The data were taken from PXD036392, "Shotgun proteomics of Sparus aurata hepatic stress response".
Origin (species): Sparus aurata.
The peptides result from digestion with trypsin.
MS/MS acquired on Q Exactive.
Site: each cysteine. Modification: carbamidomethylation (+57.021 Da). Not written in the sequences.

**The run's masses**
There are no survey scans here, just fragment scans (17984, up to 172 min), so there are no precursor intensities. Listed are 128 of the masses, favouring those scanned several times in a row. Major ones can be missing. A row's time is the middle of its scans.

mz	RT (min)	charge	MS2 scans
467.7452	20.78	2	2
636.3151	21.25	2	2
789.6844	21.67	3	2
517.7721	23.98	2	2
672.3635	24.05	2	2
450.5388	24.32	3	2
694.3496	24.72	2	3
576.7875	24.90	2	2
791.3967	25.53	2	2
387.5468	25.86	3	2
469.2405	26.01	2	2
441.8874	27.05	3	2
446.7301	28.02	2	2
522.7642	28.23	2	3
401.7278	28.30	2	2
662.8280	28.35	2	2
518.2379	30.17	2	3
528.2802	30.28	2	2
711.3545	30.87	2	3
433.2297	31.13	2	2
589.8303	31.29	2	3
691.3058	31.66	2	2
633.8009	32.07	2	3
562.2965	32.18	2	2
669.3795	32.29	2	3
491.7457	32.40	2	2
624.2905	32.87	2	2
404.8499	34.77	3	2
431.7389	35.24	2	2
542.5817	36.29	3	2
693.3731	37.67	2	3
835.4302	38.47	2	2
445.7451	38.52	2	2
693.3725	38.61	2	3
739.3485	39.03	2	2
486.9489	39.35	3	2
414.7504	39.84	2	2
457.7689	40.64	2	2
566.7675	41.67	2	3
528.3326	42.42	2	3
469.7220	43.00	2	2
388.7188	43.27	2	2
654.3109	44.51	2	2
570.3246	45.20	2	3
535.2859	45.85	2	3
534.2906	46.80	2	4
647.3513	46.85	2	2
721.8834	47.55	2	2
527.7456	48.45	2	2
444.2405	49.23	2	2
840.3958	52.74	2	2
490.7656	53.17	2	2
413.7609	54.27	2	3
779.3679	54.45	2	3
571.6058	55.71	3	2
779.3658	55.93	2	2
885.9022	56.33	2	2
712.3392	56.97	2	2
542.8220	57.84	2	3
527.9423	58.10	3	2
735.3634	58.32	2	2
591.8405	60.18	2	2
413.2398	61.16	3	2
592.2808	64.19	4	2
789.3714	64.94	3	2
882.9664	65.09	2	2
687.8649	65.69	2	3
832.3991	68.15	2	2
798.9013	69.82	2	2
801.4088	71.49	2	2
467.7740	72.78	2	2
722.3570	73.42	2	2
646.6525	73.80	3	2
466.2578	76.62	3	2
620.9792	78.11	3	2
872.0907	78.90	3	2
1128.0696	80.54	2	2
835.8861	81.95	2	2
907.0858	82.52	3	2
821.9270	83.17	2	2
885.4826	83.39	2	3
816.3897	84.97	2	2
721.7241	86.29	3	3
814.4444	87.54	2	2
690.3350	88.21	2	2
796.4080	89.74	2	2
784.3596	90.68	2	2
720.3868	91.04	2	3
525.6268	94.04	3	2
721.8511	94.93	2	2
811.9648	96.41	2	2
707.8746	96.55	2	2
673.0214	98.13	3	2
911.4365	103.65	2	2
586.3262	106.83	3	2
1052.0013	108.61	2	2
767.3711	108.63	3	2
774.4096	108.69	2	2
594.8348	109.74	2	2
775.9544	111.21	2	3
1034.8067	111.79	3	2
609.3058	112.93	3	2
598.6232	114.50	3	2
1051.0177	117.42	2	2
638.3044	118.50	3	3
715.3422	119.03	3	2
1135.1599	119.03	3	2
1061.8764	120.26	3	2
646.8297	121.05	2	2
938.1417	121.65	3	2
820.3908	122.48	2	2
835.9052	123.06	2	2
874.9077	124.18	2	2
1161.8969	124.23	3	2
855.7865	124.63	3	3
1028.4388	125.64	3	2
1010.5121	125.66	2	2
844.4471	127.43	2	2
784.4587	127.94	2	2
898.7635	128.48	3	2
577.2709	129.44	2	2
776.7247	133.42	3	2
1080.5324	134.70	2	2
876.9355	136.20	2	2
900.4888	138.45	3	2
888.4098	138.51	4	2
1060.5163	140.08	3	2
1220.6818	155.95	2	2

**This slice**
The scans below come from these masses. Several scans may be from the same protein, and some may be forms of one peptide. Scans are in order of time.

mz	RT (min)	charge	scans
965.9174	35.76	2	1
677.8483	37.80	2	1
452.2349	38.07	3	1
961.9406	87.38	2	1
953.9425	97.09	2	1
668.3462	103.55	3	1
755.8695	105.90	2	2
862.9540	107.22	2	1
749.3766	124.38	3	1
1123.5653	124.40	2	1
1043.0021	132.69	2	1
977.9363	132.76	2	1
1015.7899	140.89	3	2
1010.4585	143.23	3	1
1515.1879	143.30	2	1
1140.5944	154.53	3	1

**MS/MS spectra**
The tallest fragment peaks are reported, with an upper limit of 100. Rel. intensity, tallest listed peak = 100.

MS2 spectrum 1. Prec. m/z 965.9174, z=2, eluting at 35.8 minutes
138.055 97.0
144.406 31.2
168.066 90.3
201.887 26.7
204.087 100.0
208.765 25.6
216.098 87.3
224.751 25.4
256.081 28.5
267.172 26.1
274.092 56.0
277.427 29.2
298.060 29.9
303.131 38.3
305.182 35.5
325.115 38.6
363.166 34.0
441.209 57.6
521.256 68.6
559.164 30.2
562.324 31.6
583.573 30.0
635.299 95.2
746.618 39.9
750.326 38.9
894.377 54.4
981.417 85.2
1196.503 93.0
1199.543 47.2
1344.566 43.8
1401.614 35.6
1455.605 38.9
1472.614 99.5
Assigned peaks: [(1472.614, "y14"), (635.299, "y6"), (1196.503, "y12"), (216.098, "b2"), (981.417, "y10"), (521.256, "y5"), (441.209, "b5-H2O"), (894.377, "y9"), (750.326, "y7"), (303.131, "b3"), (305.182, "y3"), (363.166, "FNT internal")]
Matches:
- SQSGVEFNTSGSN[Deamidated]NTDTGK (moderate)
- SQSGVEFNTSGSNN[Deamidated]TDTGK (very low)
Same sequence; the site is what is uncertain.
Source protein: Non-selective voltage-gated ion channel VDAC3 (vdac3, A0A671YLW9)

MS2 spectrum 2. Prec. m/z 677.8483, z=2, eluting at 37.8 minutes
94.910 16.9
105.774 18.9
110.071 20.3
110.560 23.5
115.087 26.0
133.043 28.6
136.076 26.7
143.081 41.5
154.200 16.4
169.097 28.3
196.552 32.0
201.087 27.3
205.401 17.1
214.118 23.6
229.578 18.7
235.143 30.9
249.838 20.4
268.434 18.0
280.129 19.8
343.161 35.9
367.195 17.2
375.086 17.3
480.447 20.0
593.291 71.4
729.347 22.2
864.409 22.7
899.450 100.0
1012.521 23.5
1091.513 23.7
Assigned peaks: [(899.450, "y8"), (143.081, "b2"), (343.161, "b4"), (115.087, "a2"), (214.118, "b3"), (1012.521, "y9"), (729.347, "y6"), (110.071, "immonium H")]
Matches:
- AAAEIGINATHMR (high)
Source protein: C-1-tetrahydrofolate synthase, cytoplasmic (MTHFD1, A0A671XDP2)

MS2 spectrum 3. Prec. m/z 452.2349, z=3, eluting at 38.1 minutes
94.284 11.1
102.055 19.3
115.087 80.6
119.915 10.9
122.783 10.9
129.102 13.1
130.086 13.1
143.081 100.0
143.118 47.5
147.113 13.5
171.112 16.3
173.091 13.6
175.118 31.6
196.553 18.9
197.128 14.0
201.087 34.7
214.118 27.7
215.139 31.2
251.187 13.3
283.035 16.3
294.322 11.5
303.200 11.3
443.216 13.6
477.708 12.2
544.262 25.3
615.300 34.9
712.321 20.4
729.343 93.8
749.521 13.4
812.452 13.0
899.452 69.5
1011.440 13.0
Same neutral mass as scan 2, at another charge and at about the same time. Recurring here: scan 2's b2, b3, y6 and y8.
Assigned peaks: [(143.081, "b2"), (729.343, "y6"), (115.087, "a2"), (899.452, "y8"), (143.118, "IG-CO internal"), (615.300, "y5"), (201.087, "AE internal"), (175.118, "y1"), (214.118, "b3"), (544.262, "y4"), (712.321, "y6-NH3"), (102.055, "immonium E"), (171.112, "IG internal"), (173.091, "AT internal"), (443.216, "y3")]
Matches:
- AAAEIGINATHMR (very high)
Source protein: C-1-tetrahydrofolate synthase, cytoplasmic (MTHFD1, A0A671XDP2)

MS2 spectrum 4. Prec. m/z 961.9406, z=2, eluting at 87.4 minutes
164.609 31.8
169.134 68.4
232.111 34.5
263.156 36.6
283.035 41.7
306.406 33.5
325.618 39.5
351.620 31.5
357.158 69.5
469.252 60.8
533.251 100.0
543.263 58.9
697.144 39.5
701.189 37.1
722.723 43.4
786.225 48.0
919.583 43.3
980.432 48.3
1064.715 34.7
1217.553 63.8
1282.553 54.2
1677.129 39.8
Assigned peaks: [(533.251, "y5"), (1217.553, "y12-CH4SO"), (469.252, "y5-CH4SO"), (543.263, "b5"), (980.432, "y9")]
Matches:
- VSPVCVAETADNFPGGM[Oxidation]R (low)
Source protein: chymotrypsin (CTRB2, A0A671VC77), if the peptide is right

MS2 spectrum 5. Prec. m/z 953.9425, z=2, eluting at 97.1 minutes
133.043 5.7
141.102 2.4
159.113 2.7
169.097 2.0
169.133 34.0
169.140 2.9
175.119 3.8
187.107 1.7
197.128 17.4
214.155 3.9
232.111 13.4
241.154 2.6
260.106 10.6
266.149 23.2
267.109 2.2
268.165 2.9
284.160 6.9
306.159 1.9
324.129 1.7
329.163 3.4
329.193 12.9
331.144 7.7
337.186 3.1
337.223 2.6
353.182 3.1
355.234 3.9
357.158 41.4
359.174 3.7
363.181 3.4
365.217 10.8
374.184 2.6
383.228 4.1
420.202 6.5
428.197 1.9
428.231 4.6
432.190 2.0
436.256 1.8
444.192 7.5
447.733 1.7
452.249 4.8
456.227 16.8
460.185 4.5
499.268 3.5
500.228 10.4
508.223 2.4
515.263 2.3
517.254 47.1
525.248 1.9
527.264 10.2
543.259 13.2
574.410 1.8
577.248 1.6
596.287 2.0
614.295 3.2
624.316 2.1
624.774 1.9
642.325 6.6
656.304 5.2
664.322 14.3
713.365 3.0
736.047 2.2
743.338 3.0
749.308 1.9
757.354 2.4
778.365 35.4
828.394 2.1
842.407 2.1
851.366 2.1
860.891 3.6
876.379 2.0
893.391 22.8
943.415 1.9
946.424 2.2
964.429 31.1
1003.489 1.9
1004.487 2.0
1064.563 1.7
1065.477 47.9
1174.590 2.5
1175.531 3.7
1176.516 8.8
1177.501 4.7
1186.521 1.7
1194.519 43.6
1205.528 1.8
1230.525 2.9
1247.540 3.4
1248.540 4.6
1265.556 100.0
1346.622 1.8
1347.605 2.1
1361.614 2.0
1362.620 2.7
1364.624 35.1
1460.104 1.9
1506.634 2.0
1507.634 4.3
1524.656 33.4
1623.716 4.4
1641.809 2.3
Assigned peaks: [(1265.556, "y12"), (1065.477, "y10"), (517.254, "y5"), (1194.519, "y11"), (357.158, "PVC internal"), (778.365, "y7"), (1364.624, "y13"), (169.133, "PV-CO internal"), (1524.656, "y14"), (964.429, "y9"), (266.149, "b3-H2O"), (893.391, "y8"), (197.128, "PV internal"), (456.227, "PVCV internal"), (664.322, "y6"), (232.111, "VC-CO internal"), (543.259, "b5"), (365.217, "b4-H2O"), (260.106, "VC internal"), (500.228, "y5-NH3"), (527.264, "PVCVA internal"), (1176.516, "y11-H2O"), (331.144, "CVA internal"), (444.192, "SPVC internal"), (284.160, "b3"), (642.325, "b6"), (420.202, "y4"), (133.043, "immonium C(cam)"), (656.304, "PVCVAE internal"), (1177.501, "y11-NH3"), (1248.540, "y12-NH3"), (460.185, "CVAE internal"), (1623.716, "y15"), (1507.634, "y14-NH3"), (383.228, "b4"), (355.234, "a4"), (175.119, "y1"), (359.174, "VCV internal"), (860.891, "y16^2+"), (1247.540, "y12-H2O"), (363.181, "y3"), (713.365, "b7"), (159.113, "a2"), (515.263, "a5"), (946.424, "y9-H2O"), (1347.605, "y13-NH3"), (624.316, "b6-H2O"), (842.407, "b8"), (169.097, "b2-H2O"), (1506.634, "y14-H2O"), (624.774, "y12-NH3^2+"), (306.159, "y2"), (525.248, "b5-H2O"), (1346.622, "y13-H2O"), (187.107, "b2")]
Matches:
- VSPVCVAETADNFPGGMR (very high)
Source protein: chymotrypsin (CTRB2, A0A671VC77)

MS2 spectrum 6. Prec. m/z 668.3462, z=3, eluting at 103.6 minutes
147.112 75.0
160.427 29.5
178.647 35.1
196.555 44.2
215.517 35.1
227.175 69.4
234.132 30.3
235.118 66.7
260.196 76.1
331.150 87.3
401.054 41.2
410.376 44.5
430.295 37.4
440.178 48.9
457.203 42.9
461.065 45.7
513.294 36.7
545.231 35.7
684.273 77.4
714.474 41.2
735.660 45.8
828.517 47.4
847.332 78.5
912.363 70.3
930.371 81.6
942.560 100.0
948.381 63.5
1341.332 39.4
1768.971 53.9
Assigned peaks: [(942.560, "y8"), (331.150, "b3-H2O"), (930.371, "b8-H2O"), (847.332, "b7"), (684.273, "b6"), (260.196, "y2"), (147.112, "y1"), (227.175, "IL internal"), (235.118, "b2"), (948.381, "b8"), (828.517, "y7"), (457.203, "INND internal"), (714.474, "y6")]
Matches:
- HPNYN[Deamidated]GYTINNDILLIK (high)
- HPN[Deamidated]YNGYTINNDILLIK (very low)
Same sequence; the site is what is uncertain.
Source protein: chymotrypsin (CTRB2, A0A671VC77)

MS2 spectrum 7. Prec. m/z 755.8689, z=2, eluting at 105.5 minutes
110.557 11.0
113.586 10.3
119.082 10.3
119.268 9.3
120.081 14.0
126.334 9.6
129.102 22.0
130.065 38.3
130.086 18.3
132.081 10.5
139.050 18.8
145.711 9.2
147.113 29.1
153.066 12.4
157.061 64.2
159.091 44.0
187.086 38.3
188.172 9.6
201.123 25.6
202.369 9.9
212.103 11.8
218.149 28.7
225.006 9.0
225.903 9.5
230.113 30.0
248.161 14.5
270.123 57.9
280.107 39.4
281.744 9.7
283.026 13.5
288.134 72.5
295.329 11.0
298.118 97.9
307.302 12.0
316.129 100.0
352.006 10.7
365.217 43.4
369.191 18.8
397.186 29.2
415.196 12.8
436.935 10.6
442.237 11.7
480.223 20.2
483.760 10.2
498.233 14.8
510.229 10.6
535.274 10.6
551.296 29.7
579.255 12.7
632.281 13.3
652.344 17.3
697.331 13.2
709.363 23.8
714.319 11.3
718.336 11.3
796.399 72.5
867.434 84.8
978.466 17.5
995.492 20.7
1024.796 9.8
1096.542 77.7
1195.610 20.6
Assigned peaks: [(316.129, "b2"), (298.118, "b2-H2O"), (867.434, "y8"), (1096.542, "y10"), (288.134, "a2"), (796.399, "y7"), (159.091, "immonium W"), (365.217, "y3"), (230.113, "TQ internal"), (551.296, "y4"), (397.186, "b3-H2O"), (147.113, "y1"), (218.149, "y2"), (201.123, "y2-NH3"), (709.363, "y6"), (129.102, "y1-H2O"), (995.492, "y9"), (1195.610, "y11"), (130.086, "y1-NH3"), (978.466, "y9-NH3"), (652.344, "y5"), (498.233, "b4-H2O"), (120.081, "immonium F"), (697.331, "b6-H2O"), (415.196, "b3"), (212.103, "TQ-H2O internal")]
Matches:
- EWVTQASGTWFAK (very high)
Source protein: Carboxypeptidase A1 (CPA1, A0A671V097)

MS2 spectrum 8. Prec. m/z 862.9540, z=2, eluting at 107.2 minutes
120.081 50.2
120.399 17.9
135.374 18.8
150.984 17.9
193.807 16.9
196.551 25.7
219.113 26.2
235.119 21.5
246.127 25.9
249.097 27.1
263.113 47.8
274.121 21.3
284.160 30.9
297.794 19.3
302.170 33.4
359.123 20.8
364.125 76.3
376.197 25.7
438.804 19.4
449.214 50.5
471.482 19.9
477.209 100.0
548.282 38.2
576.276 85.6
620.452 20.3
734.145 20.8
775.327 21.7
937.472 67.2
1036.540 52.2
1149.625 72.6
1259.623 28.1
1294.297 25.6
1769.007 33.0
Assigned peaks: [(477.209, "b4"), (576.276, "b5"), (364.125, "b3"), (1149.625, "y11"), (937.472, "y9"), (1036.540, "y10"), (449.214, "a4"), (548.282, "b10^2+"), (249.097, "b2")]
Matches:
- [Gln->pyro-Glu]-QHDIVIVGYSPLGTSR (high)
Source protein: NADP-dependent oxidoreductase domain-containing protein (LOC115595426, A0A671V8K8)

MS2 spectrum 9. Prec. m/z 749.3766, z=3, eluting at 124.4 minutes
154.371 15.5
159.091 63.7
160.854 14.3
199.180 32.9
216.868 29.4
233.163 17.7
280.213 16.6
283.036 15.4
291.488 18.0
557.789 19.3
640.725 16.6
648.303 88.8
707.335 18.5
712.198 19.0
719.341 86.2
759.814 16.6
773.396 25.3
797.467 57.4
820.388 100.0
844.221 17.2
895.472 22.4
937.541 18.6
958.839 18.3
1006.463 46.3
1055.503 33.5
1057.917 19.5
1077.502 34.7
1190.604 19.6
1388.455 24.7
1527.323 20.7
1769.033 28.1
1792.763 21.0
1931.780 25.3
Assigned peaks: [(820.388, "y8"), (648.303, "y6"), (719.341, "y7"), (159.091, "immonium W"), (1006.463, "y9"), (1077.502, "y10")]
Matches:
- VNSNLETAVQLAWTAGSNNTR (high)
Source protein: Non-selective voltage-gated ion channel VDAC3 (vdac3, A0A671YLW9)

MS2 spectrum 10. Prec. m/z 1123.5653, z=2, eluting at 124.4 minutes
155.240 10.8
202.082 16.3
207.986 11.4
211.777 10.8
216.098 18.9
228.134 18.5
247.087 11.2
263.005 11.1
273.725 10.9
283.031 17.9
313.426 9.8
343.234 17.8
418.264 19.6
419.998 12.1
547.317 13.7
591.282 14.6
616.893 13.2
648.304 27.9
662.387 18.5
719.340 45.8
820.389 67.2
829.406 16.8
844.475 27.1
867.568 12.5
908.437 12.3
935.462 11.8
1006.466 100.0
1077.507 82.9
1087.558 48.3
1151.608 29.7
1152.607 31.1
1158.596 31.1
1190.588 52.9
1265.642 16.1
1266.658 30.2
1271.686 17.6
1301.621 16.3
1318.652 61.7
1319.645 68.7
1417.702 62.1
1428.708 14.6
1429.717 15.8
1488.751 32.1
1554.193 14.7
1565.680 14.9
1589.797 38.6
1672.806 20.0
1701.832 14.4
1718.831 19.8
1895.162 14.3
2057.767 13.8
Same neutral mass as scan 9, in a different charge state and at about the same time. Recurring here: scan 9's y6, y7, y8, y9 and y10.
Assigned peaks: [(1006.466, "y9"), (1077.507, "y10"), (1319.645, "y12 M+1"), (820.389, "y8"), (1417.702, "y13"), (1318.652, "y12"), (1190.588, "y11"), (719.340, "y7"), (1589.797, "y15"), (1488.751, "y14"), (1152.607, "b11-H2O M+1"), (1151.608, "b11-H2O"), (648.304, "y6"), (1718.831, "y16"), (216.098, "NT internal"), (228.134, "NL internal"), (829.406, "b8"), (202.082, "NS internal"), (1301.621, "y12-NH3"), (591.282, "y5")]
Matches:
- VNSNLETAVQLAWTAGSNNTR (very high)
Source protein: Non-selective voltage-gated ion channel VDAC3 (vdac3, A0A671YLW9)

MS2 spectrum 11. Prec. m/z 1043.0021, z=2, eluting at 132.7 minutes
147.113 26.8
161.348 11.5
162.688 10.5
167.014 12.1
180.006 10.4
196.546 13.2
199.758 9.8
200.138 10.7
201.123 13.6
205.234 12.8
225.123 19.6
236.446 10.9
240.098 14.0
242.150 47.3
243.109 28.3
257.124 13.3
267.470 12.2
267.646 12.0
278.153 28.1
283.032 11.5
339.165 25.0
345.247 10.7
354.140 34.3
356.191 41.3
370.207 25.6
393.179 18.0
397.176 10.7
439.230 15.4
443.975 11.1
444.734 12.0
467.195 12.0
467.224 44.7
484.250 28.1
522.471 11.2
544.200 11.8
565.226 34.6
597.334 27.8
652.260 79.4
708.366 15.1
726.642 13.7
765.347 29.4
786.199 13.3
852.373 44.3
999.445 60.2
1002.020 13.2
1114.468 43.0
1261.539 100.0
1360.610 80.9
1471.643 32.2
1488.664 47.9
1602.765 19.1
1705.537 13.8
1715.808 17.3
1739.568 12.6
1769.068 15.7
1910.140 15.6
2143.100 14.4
Assigned peaks: [(1261.539, "y11"), (1360.610, "y12"), (652.260, "y6"), (999.445, "y9"), (1488.664, "y13"), (242.150, "b2"), (467.224, "b4-NH3"), (852.373, "y8"), (1114.468, "y10"), (356.191, "QNL internal"), (565.226, "y5"), (1471.643, "y13-NH3"), (765.347, "y7"), (243.109, "QN internal"), (484.250, "b4"), (278.153, "y2"), (597.334, "b5"), (147.113, "y1"), (370.207, "b3"), (225.123, "b2-NH3"), (393.179, "y3"), (708.366, "b6-NH3"), (201.123, "SL internal"), (257.124, "QQ internal")]
Matches:
- IQQNLQVFDFSLSGDDMK (very high)
Source protein: alcohol dehydrogenase (NADP(+)) (akr1a1a, A0A671VS04)

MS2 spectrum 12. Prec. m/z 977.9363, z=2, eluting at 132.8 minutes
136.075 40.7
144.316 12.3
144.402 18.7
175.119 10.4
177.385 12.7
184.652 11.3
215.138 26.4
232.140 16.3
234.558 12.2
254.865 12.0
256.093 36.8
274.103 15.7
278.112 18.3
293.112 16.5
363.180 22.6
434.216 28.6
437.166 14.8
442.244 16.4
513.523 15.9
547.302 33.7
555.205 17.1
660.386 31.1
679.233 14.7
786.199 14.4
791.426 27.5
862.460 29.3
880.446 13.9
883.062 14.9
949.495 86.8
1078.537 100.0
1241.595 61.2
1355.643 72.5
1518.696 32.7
Assigned peaks: [(1078.537, "y10"), (949.495, "y9"), (1355.643, "y12"), (1241.595, "y11"), (136.075, "immonium Y"), (256.093, "b3-H2O"), (547.302, "y5"), (1518.696, "y13"), (660.386, "y6"), (862.460, "y8"), (434.216, "y4"), (791.426, "y7"), (363.180, "y3"), (278.112, "YN internal"), (293.112, "EY internal"), (232.140, "y2"), (274.103, "b3"), (437.166, "b4"), (175.119, "y1")]
Matches:
- GSEYYNYESAMILAMGR (very high)
Source protein: Hemopexin (hpxb, A0A671UBA2)

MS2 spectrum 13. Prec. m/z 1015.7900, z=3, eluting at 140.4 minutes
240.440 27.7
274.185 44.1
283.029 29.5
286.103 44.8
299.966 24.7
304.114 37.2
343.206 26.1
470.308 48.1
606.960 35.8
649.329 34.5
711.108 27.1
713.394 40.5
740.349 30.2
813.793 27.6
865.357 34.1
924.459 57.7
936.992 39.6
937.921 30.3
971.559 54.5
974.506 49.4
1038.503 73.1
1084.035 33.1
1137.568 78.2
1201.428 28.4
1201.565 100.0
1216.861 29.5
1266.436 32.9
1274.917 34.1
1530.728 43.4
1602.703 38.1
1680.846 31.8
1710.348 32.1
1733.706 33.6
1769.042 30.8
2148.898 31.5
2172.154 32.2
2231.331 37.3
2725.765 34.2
Assigned peaks: [(1201.565, "y9"), (1137.568, "y9-CH4SO"), (1038.503, "y8"), (924.459, "y7"), (974.506, "y8-CH4SO"), (470.308, "y4-CH4SO"), (286.103, "b3-H2O"), (274.185, "y2"), (1530.728, "y12"), (713.394, "y6-CH4SO"), (304.114, "b3"), (649.329, "y5"), (1680.846, "y14-CH4SO")]
Matches:
- STDSFDYANYHTISEIYNFQDM[Oxidation]LVR (high)
Source protein: Carboxypeptidase A1 (CPA1, A0A671V097)

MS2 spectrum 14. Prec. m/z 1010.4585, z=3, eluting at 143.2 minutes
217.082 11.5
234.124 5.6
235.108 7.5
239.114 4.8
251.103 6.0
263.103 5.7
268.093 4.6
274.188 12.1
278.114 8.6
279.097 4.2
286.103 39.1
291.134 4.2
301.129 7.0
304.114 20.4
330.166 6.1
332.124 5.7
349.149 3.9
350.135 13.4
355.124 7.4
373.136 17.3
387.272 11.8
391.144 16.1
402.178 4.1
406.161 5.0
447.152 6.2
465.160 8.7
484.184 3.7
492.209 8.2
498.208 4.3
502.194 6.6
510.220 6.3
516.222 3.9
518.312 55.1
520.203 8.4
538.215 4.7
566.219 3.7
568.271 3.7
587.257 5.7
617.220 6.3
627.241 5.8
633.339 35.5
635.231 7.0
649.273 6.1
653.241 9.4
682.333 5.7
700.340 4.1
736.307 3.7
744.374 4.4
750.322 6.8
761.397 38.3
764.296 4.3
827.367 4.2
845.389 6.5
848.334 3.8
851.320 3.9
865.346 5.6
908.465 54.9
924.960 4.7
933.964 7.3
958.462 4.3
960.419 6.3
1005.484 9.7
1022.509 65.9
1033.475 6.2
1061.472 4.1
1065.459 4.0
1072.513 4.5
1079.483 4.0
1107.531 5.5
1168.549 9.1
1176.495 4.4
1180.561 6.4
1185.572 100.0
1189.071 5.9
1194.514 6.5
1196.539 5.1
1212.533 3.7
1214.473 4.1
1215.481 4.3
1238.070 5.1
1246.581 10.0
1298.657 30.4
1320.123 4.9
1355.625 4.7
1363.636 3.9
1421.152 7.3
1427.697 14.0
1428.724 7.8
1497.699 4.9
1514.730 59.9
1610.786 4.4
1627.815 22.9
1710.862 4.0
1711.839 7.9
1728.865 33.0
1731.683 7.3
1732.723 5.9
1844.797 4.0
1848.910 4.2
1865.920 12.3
Against scan 13, the neutral mass is about 15.99 Da lighter. Shared peaks include scan 13's b3 and y2. Moved by the same mass: scan 13's y5 to 633.339, y7 to 908.465, y8 to 1022.509, y9 to 1185.572, y12 to 1514.730.
Assigned peaks: [(1185.572, "y9"), (1022.509, "y8"), (1514.730, "y12"), (518.312, "y4"), (908.465, "y7"), (286.103, "b3-H2O"), (761.397, "y6"), (633.339, "y5"), (1728.865, "y14"), (1298.657, "y10"), (1627.815, "y13"), (304.114, "b3"), (373.136, "b4-H2O"), (391.144, "b4"), (1427.697, "y11"), (350.135, "DSF internal"), (1865.920, "y15"), (274.188, "y2"), (387.272, "y3"), (217.082, "TD internal"), (1246.581, "y20^2+"), (1005.484, "y8-NH3"), (653.241, "b6"), (1168.549, "y9-NH3"), (465.160, "DSFD internal"), (278.114, "NY internal"), (520.203, "b5-H2O"), (1711.839, "y14-NH3"), (235.108, "SF internal"), (1421.152, "y23^2+"), (635.231, "b6-H2O"), (301.129, "YH internal"), (1180.561, "y19-NH3^2+"), (510.220, "a5"), (330.166, "ISE internal"), (251.103, "DY-CO internal"), (1189.071, "y19^2+"), (263.103, "FD internal"), (332.124, "DSF-H2O internal"), (1107.531, "y18^2+"), (1238.070, "y20-NH3^2+"), (1320.123, "y21^2+"), (1497.699, "y12-NH3"), (239.114, "HT internal"), (924.960, "y15-NH3^2+"), (538.215, "b5"), (1610.786, "y13-NH3"), (744.374, "y6-NH3"), (279.097, "DY internal"), (1848.910, "y15-NH3"), (402.178, "YHT internal"), (1710.862, "y14-H2O"), (1844.797, "b16"), (1363.636, "y22^2+"), (516.222, "NYHT internal"), (349.149, "YAN internal")]
Matches:
- STDSFDYANYHTISEIYNFQDMLVR (very high)
Source protein: Carboxypeptidase A1 (CPA1, A0A671V097)

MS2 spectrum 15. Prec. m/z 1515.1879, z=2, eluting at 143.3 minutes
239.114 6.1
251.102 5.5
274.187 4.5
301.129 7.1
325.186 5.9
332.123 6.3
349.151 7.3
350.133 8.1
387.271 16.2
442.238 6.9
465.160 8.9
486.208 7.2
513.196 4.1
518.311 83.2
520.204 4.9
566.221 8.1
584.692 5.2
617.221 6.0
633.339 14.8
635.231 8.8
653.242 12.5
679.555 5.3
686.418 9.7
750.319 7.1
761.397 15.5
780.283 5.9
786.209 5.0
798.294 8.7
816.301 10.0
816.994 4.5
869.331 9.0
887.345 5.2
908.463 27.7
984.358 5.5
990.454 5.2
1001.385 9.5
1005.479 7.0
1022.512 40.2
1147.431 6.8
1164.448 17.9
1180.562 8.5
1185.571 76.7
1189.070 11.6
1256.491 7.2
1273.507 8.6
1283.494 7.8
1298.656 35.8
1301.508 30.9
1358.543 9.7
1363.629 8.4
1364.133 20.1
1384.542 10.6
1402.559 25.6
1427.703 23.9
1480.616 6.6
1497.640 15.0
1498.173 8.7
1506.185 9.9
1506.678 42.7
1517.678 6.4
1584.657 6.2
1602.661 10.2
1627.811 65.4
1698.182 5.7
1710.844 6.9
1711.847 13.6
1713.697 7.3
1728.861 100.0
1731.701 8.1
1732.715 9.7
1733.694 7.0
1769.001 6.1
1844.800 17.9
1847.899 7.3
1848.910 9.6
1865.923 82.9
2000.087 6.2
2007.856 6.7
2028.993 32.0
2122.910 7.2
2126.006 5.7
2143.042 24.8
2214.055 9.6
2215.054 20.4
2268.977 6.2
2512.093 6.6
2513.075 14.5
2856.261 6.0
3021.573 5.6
Same neutral mass as scan 14, in a different charge state and at about the same time. Shared peaks include scan 14's y9, y10, y11, y13, y14, y15, y19^2+ and y22^2+.
Assigned peaks: [(1728.861, "y14"), (518.311, "y4"), (1865.923, "y15"), (1185.571, "y9"), (1627.811, "y13"), (1506.678, "precursor-NH3^2+"), (1022.512, "y8"), (1298.656, "y10"), (2028.993, "y16"), (1301.508, "b11"), (908.463, "y7"), (1402.559, "b12"), (2143.042, "y17"), (1427.703, "y11"), (2215.054, "y18 M+1"), (1364.133, "y22^2+ M+1"), (1164.448, "b10"), (1844.800, "b16"), (387.271, "y3"), (761.397, "y6"), (1497.640, "b13-H2O"), (633.339, "y5"), (1711.847, "y14-NH3"), (653.242, "b6"), (1189.070, "y19^2+"), (1384.542, "b12-H2O"), (1602.661, "b14"), (816.301, "b7"), (1506.185, "precursor-H2O^2+"), (1732.715, "b15 M+1"), (2214.055, "y18"), (1848.910, "y15-NH3"), (1001.385, "b9"), (869.331, "b8-H2O"), (465.160, "DSFD internal"), (635.231, "b6-H2O"), (798.294, "b7-H2O"), (1273.507, "a11"), (1180.562, "y19-NH3^2+"), (1363.629, "y22^2+"), (1731.701, "b15"), (350.133, "DSF internal"), (1283.494, "b11-H2O"), (349.151, "YAN internal"), (1713.697, "b15-H2O"), (1847.899, "y15-H2O"), (486.208, "ANYH internal"), (301.129, "YH internal"), (1005.479, "y8-NH3"), (1710.844, "y14-H2O"), (1147.431, "b10-NH3"), (2007.856, "b17"), (332.123, "DSF-H2O internal"), (2268.977, "b19"), (1584.657, "b14-H2O"), (239.114, "HT internal"), (2126.006, "y17-NH3"), (984.358, "b9-NH3"), (887.345, "b8"), (520.204, "b5-H2O"), (274.187, "y2"), (513.196, "SFDY internal")]
Matches:
- STDSFDYANYHTISEIYNFQDMLVR (very high)
Source protein: Carboxypeptidase A1 (CPA1, A0A671V097)

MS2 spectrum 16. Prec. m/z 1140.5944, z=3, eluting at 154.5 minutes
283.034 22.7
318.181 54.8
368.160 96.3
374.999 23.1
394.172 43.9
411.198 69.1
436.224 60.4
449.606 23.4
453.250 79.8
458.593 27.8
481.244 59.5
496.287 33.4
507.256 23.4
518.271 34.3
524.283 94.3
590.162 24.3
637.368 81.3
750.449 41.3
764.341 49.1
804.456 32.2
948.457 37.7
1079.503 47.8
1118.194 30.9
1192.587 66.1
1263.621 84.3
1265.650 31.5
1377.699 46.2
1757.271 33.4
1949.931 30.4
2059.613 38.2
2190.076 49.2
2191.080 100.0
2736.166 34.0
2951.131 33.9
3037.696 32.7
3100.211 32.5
Assigned peaks: [(2191.080, "y19 M+1"), (368.160, "b3"), (524.283, "PANQI internal"), (1263.621, "y11"), (637.368, "PANQII internal"), (453.250, "a4"), (411.198, "PANQ internal"), (1192.587, "y10"), (481.244, "b4"), (318.181, "GFI internal"), (2190.076, "y19"), (764.341, "y6"), (1079.503, "y9"), (948.457, "y8"), (518.271, "y4")]
Matches:
- YGFILPANQIIPTAQETWLALMAIMDHAYK (high)
Source protein: Carboxypeptidase A1 (CPA1, A0A671V097)

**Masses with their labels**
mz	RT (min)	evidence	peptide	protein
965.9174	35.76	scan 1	SQSGVEFNTSGSN[Deamidated]NTDTGK (site uncertain)	vdac3
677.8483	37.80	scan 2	AAAEIGINATHMR	MTHFD1
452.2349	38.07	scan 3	AAAEIGINATHMR	MTHFD1
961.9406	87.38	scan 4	VSPVCVAETADNFPGGM[Oxidation]R (uncertain)	CTRB2, if the peptide is right
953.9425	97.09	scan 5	VSPVCVAETADNFPGGMR	CTRB2
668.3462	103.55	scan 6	HPNYN[Deamidated]GYTINNDILLIK (site uncertain)	CTRB2
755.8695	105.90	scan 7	EWVTQASGTWFAK	CPA1
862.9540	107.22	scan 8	[Gln->pyro-Glu]-QHDIVIVGYSPLGTSR	NADP-dependent oxidoreductase domain-containing protein (A0A671V8K8)
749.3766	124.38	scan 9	VNSNLETAVQLAWTAGSNNTR	vdac3
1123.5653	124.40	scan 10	VNSNLETAVQLAWTAGSNNTR	vdac3
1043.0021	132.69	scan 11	IQQNLQVFDFSLSGDDMK	akr1a1a
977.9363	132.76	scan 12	GSEYYNYESAMILAMGR	hpxb
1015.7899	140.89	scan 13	STDSFDYANYHTISEIYNFQDM[Oxidation]LVR	CPA1
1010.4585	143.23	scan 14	STDSFDYANYHTISEIYNFQDMLVR	CPA1
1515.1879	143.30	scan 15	STDSFDYANYHTISEIYNFQDMLVR	CPA1
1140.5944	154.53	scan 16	YGFILPANQIIPTAQETWLALMAIMDHAYK	CPA1

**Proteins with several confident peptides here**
- Scans 1, 9 and 10: 2 peptides of Non-selective voltage-gated ion channel VDAC3 (vdac3, A0A671YLW9). These scans cover residues 65-83 and 228-248 of its 313 residues.
- Scans 5 and 6: 2 peptides of chymotrypsin (CTRB2, A0A671VC77). These scans cover residues 137-153 and 164-181 of its 291 residues. Scan 4 may belong here too.
- Scans 7, 13, 14, 15 and 16: 3 peptides of Carboxypeptidase A1 (CPA1, A0A671V097). These scans cover residues 127-151, 195-207 and 400-429 of its 432 residues.